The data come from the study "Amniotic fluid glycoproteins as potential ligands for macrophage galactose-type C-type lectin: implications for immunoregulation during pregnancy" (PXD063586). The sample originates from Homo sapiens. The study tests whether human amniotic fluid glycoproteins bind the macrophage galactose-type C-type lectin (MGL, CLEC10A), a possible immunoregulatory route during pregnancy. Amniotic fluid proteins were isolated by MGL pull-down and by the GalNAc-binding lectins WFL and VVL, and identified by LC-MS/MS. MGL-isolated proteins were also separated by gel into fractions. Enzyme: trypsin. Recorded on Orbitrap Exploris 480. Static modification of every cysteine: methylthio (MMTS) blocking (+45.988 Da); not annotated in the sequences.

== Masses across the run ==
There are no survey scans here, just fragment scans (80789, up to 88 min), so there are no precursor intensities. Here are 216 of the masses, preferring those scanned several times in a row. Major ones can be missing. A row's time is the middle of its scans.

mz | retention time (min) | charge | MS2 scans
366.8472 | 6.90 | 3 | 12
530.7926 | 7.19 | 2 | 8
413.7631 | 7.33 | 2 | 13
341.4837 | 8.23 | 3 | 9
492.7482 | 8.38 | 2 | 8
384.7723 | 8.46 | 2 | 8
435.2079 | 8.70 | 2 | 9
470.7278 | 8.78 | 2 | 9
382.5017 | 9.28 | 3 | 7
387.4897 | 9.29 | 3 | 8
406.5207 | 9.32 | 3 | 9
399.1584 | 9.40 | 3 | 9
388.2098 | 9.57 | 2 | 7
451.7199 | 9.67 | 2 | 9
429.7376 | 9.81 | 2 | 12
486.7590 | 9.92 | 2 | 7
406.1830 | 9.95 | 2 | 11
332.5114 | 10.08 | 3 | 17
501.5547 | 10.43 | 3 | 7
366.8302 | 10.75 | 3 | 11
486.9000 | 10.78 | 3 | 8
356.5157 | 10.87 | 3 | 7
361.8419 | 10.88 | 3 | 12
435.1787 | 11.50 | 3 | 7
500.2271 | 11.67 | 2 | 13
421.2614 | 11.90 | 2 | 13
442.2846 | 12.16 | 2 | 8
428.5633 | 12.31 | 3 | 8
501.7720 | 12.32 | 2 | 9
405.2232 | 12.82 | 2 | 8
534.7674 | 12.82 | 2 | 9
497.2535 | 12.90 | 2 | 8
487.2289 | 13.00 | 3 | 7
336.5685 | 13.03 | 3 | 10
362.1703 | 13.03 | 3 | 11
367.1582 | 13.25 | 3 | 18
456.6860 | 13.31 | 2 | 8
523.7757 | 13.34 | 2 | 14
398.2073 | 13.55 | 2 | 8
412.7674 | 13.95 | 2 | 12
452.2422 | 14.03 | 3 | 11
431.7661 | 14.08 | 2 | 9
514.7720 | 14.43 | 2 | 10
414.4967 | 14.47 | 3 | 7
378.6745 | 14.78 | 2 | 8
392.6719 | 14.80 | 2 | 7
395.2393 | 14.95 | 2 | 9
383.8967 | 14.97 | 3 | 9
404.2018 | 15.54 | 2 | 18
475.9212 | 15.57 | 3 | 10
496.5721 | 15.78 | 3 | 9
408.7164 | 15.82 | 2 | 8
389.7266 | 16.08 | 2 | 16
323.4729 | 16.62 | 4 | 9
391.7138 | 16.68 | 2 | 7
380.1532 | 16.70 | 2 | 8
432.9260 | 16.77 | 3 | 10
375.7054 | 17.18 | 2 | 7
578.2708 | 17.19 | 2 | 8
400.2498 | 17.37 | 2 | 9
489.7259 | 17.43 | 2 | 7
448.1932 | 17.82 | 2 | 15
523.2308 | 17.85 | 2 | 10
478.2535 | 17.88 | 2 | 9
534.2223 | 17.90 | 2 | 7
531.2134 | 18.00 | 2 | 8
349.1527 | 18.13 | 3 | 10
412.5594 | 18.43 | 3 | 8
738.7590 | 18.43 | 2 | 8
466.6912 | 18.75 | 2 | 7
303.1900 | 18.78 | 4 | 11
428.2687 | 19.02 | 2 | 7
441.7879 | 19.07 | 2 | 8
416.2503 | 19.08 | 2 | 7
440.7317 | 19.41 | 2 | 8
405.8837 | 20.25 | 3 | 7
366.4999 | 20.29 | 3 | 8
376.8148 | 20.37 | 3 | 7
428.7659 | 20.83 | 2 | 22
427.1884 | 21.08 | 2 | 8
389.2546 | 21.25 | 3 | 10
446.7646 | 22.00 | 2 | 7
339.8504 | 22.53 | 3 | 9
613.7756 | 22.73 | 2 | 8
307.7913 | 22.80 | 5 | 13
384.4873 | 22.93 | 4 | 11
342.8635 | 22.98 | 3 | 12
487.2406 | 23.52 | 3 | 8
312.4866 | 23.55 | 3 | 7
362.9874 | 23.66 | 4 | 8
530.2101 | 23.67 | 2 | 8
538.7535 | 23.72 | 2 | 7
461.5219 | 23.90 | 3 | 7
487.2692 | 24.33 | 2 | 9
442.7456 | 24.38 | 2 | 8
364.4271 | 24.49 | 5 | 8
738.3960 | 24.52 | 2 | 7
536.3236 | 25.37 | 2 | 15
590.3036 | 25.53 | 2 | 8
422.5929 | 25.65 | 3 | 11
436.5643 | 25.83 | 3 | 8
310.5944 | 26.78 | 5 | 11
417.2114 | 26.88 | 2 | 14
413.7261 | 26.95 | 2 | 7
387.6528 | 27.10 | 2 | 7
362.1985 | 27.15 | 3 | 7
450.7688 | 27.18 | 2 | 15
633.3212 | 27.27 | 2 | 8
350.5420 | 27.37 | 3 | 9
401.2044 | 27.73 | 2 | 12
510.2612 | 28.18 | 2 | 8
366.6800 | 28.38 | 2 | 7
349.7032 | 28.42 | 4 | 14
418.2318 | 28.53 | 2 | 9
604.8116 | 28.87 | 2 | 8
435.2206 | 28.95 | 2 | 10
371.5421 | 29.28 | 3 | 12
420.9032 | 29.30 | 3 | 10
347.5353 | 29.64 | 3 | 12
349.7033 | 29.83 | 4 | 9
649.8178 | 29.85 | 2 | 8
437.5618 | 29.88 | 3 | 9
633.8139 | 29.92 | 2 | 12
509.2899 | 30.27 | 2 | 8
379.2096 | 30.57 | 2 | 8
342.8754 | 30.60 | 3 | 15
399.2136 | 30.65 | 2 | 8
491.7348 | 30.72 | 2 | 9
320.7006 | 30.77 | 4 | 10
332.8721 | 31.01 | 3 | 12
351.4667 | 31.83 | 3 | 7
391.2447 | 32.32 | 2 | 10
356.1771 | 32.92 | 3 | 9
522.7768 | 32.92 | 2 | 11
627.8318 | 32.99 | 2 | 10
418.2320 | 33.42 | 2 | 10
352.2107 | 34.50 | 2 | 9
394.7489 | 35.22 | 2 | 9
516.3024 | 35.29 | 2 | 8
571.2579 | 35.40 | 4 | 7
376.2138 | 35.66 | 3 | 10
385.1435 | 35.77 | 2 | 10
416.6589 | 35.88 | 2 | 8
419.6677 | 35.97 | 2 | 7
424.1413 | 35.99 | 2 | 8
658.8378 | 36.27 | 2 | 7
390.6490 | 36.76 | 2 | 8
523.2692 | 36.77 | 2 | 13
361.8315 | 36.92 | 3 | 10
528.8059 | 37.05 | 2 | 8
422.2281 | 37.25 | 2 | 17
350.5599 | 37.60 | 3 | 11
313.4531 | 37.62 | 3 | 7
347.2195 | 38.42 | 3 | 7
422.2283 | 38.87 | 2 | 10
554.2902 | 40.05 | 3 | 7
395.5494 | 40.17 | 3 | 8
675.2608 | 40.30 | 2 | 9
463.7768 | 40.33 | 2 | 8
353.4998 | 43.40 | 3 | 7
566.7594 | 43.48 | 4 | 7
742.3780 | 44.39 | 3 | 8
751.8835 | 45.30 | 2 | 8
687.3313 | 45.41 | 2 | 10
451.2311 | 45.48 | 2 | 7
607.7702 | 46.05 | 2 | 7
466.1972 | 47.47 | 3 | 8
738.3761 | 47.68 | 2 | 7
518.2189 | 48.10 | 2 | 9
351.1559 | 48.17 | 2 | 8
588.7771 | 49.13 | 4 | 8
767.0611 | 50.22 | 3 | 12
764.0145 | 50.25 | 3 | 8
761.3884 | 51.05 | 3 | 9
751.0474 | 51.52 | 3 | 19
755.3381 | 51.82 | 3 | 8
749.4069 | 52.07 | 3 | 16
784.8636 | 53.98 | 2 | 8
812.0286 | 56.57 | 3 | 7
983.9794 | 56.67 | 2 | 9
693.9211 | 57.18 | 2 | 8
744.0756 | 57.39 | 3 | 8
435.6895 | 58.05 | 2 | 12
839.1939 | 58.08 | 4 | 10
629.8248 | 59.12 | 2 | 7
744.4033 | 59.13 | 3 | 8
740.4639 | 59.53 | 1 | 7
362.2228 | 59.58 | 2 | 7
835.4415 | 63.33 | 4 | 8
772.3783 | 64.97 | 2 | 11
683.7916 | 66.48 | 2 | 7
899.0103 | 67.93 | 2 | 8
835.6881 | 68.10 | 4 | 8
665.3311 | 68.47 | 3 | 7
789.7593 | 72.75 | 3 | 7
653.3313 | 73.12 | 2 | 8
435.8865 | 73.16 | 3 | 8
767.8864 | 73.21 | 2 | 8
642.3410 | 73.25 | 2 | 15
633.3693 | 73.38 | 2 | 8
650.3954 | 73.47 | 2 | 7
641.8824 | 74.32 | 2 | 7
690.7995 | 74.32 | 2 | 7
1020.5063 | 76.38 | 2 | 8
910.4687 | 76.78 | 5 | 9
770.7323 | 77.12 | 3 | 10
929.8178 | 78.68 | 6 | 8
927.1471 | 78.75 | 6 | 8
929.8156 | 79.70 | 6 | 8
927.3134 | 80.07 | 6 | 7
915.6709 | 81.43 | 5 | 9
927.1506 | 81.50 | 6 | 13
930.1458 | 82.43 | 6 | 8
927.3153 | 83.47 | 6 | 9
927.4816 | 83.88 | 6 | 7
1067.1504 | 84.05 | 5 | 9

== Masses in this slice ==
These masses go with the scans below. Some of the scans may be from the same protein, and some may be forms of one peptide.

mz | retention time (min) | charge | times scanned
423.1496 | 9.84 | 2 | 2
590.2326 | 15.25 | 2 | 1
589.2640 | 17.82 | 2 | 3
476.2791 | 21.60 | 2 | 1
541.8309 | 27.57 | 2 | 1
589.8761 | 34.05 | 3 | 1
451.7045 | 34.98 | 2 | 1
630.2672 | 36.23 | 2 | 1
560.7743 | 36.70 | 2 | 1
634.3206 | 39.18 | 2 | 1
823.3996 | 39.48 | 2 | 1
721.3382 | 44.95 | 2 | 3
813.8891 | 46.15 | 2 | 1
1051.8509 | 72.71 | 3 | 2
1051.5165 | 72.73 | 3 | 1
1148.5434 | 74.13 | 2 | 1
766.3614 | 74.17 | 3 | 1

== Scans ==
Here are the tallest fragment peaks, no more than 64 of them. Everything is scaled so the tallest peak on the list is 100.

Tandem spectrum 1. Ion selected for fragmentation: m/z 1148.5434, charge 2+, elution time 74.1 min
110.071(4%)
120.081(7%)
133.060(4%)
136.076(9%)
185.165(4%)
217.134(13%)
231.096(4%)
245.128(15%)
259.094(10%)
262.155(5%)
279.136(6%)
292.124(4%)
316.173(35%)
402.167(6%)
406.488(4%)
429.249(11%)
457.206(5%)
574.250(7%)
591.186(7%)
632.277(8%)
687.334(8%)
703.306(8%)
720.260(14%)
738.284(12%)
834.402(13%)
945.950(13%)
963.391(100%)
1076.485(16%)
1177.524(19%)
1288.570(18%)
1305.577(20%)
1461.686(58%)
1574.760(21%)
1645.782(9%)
Ranked matches:
1. EEFPFALGVQTLPQTCDEPK at M+1 | fairly high, 90%
Protein: Alpha-2-macroglobulin (A2M, P01023)
What each peak is:
738.284 → y6
963.391 → y8
1076.485 → y9
1177.524 → y10
1305.577 → y11
1461.686 → y13
1574.760 → y14
1645.782 → y15
259.094 → b2
834.402 → b7
720.260 → y6-H2O
1288.570 → y11-NH3
632.277 → b5-H2O
703.306 → b6-H2O
231.096 → a2
217.134 → FP-CO internal
245.128 → FP internal
429.249 → PFAL internal
120.081 → F immonium

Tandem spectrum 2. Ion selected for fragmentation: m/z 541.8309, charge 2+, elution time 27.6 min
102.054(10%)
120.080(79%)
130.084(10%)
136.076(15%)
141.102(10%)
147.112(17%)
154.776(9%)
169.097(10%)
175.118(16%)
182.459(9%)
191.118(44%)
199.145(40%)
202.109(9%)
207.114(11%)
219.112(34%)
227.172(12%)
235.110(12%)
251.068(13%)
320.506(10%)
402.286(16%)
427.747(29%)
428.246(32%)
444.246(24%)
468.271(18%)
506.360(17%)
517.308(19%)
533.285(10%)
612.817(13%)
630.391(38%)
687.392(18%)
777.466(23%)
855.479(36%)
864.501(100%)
Ranked matches: none found

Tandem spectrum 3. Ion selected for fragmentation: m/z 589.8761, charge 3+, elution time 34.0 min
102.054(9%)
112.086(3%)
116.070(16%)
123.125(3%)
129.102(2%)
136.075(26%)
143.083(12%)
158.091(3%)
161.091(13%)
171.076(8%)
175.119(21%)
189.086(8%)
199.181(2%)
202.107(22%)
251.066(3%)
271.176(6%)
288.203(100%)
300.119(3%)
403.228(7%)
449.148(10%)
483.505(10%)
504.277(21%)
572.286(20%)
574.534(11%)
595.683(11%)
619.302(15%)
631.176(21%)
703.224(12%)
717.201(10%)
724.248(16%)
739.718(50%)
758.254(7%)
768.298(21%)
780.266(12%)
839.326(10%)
Ranked matches: unassigned

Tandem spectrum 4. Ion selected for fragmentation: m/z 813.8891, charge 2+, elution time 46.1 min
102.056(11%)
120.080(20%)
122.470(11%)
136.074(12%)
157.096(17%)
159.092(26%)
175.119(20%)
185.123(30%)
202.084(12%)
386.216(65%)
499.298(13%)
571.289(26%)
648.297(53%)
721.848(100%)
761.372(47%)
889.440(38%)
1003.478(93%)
Ranked matches:
1. PSPDNLNQICLPNR | high, 99%
Protein: Extracellular matrix protein 1 (ECM1, Q16610)
What each peak is:
175.119 → y1
386.216 → y3
499.298 → y4
648.297 → y5
761.372 → y6
889.440 → y7
1003.478 → y8
721.848 → y12²⁺
157.096 → a2

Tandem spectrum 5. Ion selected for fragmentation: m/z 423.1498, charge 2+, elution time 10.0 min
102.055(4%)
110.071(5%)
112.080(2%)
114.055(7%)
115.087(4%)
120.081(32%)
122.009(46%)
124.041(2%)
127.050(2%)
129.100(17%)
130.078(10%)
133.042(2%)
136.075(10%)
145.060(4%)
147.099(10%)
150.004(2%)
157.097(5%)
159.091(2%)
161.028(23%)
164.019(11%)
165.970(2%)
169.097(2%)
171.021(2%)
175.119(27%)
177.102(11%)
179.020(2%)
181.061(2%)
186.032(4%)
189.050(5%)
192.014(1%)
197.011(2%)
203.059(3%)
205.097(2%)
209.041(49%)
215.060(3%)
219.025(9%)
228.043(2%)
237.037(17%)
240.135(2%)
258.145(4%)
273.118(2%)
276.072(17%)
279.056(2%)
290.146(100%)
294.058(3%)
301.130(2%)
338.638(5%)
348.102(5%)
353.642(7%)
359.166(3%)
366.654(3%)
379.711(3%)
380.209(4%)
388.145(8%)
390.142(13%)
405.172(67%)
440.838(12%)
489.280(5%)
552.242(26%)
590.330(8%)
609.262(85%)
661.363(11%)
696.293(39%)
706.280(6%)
Ranked matches:
1. CSFGDDR | low, 50%
2. CSGFDDR | low, 45%
These differ by one swap of neighbours.
Protein: Hyaluronan synthase 2 (HAS2, Q92819) (or a close relative), if the peptide is right
What each peak is, taking the likeliest candidate:
175.119 → y1
290.146 → y2
405.172 → y3
609.262 → y5
696.293 → y6
237.037 → b2
273.118 → y2-NH3
388.145 → y3-NH3
219.025 → b2-H2O
122.009 → a1
209.041 → a2
177.102 → FG-CO internal
205.097 → FG internal
120.081 → F immonium

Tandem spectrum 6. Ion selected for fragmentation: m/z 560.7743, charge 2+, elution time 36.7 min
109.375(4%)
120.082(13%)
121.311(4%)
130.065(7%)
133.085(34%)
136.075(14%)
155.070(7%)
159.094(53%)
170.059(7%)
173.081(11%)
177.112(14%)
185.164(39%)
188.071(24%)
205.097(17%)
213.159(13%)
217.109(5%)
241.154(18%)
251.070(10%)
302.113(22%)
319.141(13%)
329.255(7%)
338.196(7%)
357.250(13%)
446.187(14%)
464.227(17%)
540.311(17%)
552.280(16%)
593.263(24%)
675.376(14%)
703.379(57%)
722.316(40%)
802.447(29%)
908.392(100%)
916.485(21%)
Ranked matches:
1. LVWEEAMSR | medium, 70%
Protein: Extracellular matrix protein 1 (ECM1, Q16610), if the peptide is right
What each peak is:
464.227 → y4
593.263 → y5
722.316 → y6
908.392 → y7
213.159 → b2
446.187 → y7-NH3²⁺
185.164 → a2
159.094 → W immonium

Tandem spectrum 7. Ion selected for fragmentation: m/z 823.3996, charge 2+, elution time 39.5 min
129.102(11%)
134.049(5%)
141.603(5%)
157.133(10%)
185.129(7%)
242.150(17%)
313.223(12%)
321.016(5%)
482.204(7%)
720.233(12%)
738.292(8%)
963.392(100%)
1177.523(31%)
Ranked matches:
1. ALGVQTLPQTCDEPK | fairly high, 90%
Protein: Alpha-2-macroglobulin (A2M, P01023)
What each peak is:
963.392 → y8
482.204 → y8²⁺
1177.523 → y10
185.129 → b2
242.150 → b3
129.102 → y1-H2O
157.133 → a2
720.233 → PQTCDE internal

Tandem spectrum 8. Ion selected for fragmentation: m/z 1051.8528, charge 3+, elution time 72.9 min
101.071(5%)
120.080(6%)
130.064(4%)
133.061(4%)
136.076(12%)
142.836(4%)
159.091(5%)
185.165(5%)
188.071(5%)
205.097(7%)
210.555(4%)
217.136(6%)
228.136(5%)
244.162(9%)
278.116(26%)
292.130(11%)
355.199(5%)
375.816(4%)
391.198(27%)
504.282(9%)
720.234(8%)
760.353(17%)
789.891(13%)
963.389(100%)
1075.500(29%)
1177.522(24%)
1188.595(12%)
Ranked matches:
1. YNILPEKEEFPFALGVQTLPQTCDEPK at M+1 | fairly high, 90%
Protein: Alpha-2-macroglobulin (A2M, P01023)
What each peak is:
244.162 → y2
963.389 → y8
1177.522 → y10
278.116 → b2
391.198 → b3
504.282 → b4
789.891 → b13²⁺
355.199 → y3-H2O
228.136 → NI internal
720.234 → PQTCDE internal
760.353 → PEKEEF internal
101.071 → Q immonium
120.080 → F immonium
136.076 → Y immonium

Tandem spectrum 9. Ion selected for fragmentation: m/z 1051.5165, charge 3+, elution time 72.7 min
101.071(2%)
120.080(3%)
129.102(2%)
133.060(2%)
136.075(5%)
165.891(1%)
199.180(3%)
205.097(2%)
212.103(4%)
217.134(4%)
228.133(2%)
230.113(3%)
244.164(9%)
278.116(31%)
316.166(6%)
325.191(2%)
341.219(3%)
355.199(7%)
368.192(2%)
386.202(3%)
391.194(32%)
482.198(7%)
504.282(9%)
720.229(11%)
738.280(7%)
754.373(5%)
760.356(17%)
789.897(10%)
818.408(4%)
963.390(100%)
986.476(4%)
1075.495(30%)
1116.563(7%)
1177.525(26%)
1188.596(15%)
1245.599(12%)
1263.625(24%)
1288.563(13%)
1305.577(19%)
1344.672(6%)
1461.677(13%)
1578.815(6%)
Relative to scan 7, the neutral mass is about 1506.74 Da heavier. Recurring here: scan 7's y8, y8²⁺ and y10.
Ranked matches:
1. YNILPEKEEFPFALGVQTLPQTCDEPK | high, 99%
Protein: Alpha-2-macroglobulin (A2M, P01023)
What each peak is:
244.164 → y2
738.280 → y6
963.390 → y8
482.198 → y8²⁺
1177.525 → y10
1305.577 → y11
1461.677 → y13
278.116 → b2
391.194 → b3
504.282 → b4
1116.563 → b9
1263.625 → b10
754.373 → b12²⁺
1578.815 → b13
789.897 → b13²⁺
129.102 → y1-H2O
355.199 → y3-H2O
1288.563 → y11-NH3
1245.599 → b10-H2O
212.103 → QT-H2O internal
228.133 → NI internal
230.113 → QT internal
316.166 → PFA internal
341.219 → NIL internal
386.202 → GVQT internal
720.229 → PQTCDE internal
760.356 → PEKEEF internal
101.071 → Q immonium
120.080 → F immonium
136.075 → Y immonium

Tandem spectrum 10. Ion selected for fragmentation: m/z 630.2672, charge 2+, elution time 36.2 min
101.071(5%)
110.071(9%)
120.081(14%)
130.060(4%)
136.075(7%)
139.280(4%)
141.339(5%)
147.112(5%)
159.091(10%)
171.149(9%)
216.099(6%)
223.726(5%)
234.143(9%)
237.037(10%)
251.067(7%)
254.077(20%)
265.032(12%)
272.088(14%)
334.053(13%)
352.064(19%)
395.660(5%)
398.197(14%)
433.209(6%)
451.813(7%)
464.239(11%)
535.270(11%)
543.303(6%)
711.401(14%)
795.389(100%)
Ranked matches:
1. DCSLPYATESK | high, 99%
Protein: Fibulin-1 (FBLN1, P23142)
What each peak is:
147.112 → y1
234.143 → y2
464.239 → y4
535.270 → y5
795.389 → y7
398.197 → y7²⁺
265.032 → b2
352.064 → b3
334.053 → b3-H2O
237.037 → a2
433.209 → PYAT internal
136.075 → Y immonium

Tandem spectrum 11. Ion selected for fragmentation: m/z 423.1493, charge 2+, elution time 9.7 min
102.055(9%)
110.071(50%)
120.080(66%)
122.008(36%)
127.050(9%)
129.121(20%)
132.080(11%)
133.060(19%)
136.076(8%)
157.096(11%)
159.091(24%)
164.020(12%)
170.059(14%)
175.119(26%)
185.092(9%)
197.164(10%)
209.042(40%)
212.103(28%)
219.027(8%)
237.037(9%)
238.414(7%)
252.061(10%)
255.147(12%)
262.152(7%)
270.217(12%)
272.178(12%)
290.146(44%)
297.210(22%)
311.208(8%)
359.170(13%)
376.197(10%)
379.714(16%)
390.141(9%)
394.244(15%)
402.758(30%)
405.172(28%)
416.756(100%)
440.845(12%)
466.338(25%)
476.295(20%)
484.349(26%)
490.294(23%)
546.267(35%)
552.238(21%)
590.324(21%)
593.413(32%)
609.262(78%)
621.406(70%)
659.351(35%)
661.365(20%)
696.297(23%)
Ranked matches:
1. CSFGDDR | fairly high, 95%
Protein: Hyaluronan synthase 2 (HAS2, Q92819) (or a close relative)
What each peak is:
175.119 → y1
290.146 → y2
405.172 → y3
609.262 → y5
696.297 → y6
237.037 → b2
219.027 → b2-H2O
122.008 → a1
209.042 → a2
120.080 → F immonium

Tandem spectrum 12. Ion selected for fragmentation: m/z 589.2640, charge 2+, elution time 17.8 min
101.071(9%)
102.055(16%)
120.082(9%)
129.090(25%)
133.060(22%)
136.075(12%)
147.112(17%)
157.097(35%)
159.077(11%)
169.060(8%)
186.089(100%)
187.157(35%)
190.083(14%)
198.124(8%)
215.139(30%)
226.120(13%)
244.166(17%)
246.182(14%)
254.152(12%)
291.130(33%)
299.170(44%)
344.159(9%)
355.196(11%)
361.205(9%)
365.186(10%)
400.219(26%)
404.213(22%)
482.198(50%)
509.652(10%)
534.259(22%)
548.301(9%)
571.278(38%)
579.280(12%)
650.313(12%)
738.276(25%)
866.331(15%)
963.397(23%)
Against scan 9, the neutral mass is about 1975.01 Da lighter. Shared peaks include that scan's y2, y6, y8 and y8²⁺.
Ranked matches:
1. TLPQTCDEPK | high, 99%
Protein: Alpha-2-macroglobulin (A2M, P01023)
What each peak is:
147.112 → y1
244.166 → y2
738.276 → y6
866.331 → y7
963.397 → y8
482.198 → y8²⁺
215.139 → b2
355.196 → y3-H2O
101.071 → Q immonium
102.055 → E immonium

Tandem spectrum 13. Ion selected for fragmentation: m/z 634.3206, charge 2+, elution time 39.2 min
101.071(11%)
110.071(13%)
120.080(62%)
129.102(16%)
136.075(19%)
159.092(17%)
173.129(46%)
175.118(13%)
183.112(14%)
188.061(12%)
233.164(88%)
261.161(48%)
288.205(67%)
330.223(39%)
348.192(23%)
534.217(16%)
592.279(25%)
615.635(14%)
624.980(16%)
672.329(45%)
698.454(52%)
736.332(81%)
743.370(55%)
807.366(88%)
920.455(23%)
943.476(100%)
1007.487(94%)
Ranked matches:
1. IFSLAGEM(ox)DIR | high, 99%
Protein: Alpha-2-macroglobulin-like protein 1 (A2ML1, A8K2U0)
What each peak is:
175.118 → y1
288.205 → y2
736.332 → y6
807.366 → y7
920.455 → y8
1007.487 → y9
261.161 → b2
348.192 → b3
672.329 → y6-CH4SO
743.370 → y7-CH4SO
233.164 → a2
120.080 → F immonium

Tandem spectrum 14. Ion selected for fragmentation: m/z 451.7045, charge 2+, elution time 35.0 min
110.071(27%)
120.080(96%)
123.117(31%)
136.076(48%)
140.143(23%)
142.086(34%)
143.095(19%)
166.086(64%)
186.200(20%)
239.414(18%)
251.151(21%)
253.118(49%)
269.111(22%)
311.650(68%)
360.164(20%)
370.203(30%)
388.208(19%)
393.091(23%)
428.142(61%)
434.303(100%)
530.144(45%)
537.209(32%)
Ranked matches:
1. HLHCISF | high, 98%
Protein: Alpha-2-macroglobulin-like protein 1 (A2ML1, A8K2U0) (or a close relative)
What each peak is:
166.086 → y1
253.118 → y2
251.151 → b2
388.208 → b3
537.209 → b4
269.111 → b4²⁺
370.203 → b3-H2O
360.164 → b6-H2O²⁺
110.071 → H immonium
120.080 → F immonium

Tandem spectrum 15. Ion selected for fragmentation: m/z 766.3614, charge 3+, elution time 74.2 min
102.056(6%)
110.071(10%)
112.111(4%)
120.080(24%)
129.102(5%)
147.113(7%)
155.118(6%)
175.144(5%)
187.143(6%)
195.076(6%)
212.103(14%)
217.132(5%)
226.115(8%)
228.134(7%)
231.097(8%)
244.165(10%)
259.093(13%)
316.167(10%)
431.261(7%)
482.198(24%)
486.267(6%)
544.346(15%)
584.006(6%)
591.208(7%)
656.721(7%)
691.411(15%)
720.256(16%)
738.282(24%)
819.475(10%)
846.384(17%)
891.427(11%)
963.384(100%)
Ranked matches:
1. EEFPFALGVQTLPQTCDEPK at M+2 | fairly high, 90%
Protein: Alpha-2-macroglobulin (A2M, P01023)
What each peak is:
147.113 → y1
244.165 → y2
738.282 → y6
963.384 → y8
482.198 → y8²⁺
259.093 → b2
891.427 → b8
129.102 → y1-H2O
102.056 → a1
231.097 → a2
228.134 → VQ internal
316.167 → PFA internal
120.080 → F immonium

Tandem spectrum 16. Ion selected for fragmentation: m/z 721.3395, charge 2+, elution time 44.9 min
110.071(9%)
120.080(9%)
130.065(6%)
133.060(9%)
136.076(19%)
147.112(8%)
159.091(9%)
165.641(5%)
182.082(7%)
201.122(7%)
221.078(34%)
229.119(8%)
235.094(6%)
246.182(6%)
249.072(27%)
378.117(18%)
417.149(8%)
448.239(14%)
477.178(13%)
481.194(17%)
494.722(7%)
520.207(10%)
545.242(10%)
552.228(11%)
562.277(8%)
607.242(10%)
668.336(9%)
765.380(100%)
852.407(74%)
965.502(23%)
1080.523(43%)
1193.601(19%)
Ranked matches:
1. VCLDLSPGYSDVK | high, 99%
Protein: Alpha-2-macroglobulin-like protein 1 (A2ML1, A8K2U0)
What each peak is:
147.112 → y1
246.182 → y2
448.239 → y4
668.336 → y6
765.380 → y7
852.407 → y8
965.502 → y9
1080.523 → y10
1193.601 → y11
249.072 → b2
477.178 → b4
221.078 → a2
201.122 → LS internal
229.119 → LD internal
378.117 → CLD internal
136.076 → Y immonium

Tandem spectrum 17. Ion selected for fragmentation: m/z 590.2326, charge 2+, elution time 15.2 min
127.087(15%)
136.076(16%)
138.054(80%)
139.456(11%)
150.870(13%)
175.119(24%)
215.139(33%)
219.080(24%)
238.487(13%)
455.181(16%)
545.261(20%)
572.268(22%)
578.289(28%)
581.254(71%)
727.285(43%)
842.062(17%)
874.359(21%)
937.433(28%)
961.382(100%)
Ranked matches:
1. AM(ox)SFCTSQSR | high, 99%
Protein: Alpha-2-macroglobulin-like protein 1 (A2ML1, A8K2U0)
What each peak is:
175.119 → y1
578.289 → y5
727.285 → y6
874.359 → y7
961.382 → y8
219.080 → b2

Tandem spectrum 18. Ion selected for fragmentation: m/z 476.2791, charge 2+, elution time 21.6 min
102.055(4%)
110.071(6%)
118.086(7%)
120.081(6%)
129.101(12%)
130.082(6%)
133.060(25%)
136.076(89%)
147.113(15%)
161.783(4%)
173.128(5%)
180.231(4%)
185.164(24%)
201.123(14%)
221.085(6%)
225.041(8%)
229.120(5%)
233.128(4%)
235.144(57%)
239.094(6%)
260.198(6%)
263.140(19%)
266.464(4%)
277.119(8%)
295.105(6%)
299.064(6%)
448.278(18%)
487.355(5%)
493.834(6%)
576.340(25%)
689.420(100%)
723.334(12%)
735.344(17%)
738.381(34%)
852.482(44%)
Ranked matches:
1. VYLQTSLK | high, 99%
Protein: Alpha-2-macroglobulin (A2M, P01023)
What each peak is:
147.113 → y1
260.198 → y2
448.278 → y4
576.340 → y5
689.420 → y6
852.482 → y7
263.140 → b2
129.101 → y1-H2O
235.144 → a2
173.128 → SL-CO internal
201.123 → SL internal
136.076 → Y immonium

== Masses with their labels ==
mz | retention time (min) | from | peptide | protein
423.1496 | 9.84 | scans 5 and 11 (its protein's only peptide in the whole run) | CSFGDDR | HAS2 (or a close relative) (rests on one peptide)
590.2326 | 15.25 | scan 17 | AM(ox)SFCTSQSR | A2ML1
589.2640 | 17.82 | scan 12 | TLPQTCDEPK | A2M
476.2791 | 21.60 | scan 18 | VYLQTSLK | A2M
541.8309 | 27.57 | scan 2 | unknown | -
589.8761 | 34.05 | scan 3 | unknown | -
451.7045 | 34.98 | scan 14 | HLHCISF | A2ML1 (or a close relative)
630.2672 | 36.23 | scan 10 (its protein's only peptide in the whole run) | DCSLPYATESK | FBLN1 (rests on one peptide)
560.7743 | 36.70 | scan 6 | LVWEEAMSR (uncertain) | ECM1, if the peptide is right
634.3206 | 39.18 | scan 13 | IFSLAGEM(ox)DIR | A2ML1
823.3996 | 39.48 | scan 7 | ALGVQTLPQTCDEPK | A2M
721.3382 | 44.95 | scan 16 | VCLDLSPGYSDVK | A2ML1
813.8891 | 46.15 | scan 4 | PSPDNLNQICLPNR | ECM1
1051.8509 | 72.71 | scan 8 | YNILPEKEEFPFALGVQTLPQTCDEPK at M+1 | A2M
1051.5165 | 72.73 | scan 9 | YNILPEKEEFPFALGVQTLPQTCDEPK | A2M
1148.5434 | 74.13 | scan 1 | EEFPFALGVQTLPQTCDEPK at M+1 | A2M
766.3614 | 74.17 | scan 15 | EEFPFALGVQTLPQTCDEPK at M+2 | A2M

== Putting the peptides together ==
- Scans 1, 7, 8, 9, 12, 15 and 18: 5 peptides of Alpha-2-macroglobulin (A2M, P01023). These scans cover residues 1322-1356 of its 1474 residues.
- Scans 13, 14, 16 and 17: 4 peptides of Alpha-2-macroglobulin-like protein 1 (A2ML1, A8K2U0). These scans cover residues 39-51, 75-81, 765-774 and 1143-1153 of its 1454 residues. 1 of the peptides could also come from a close relative.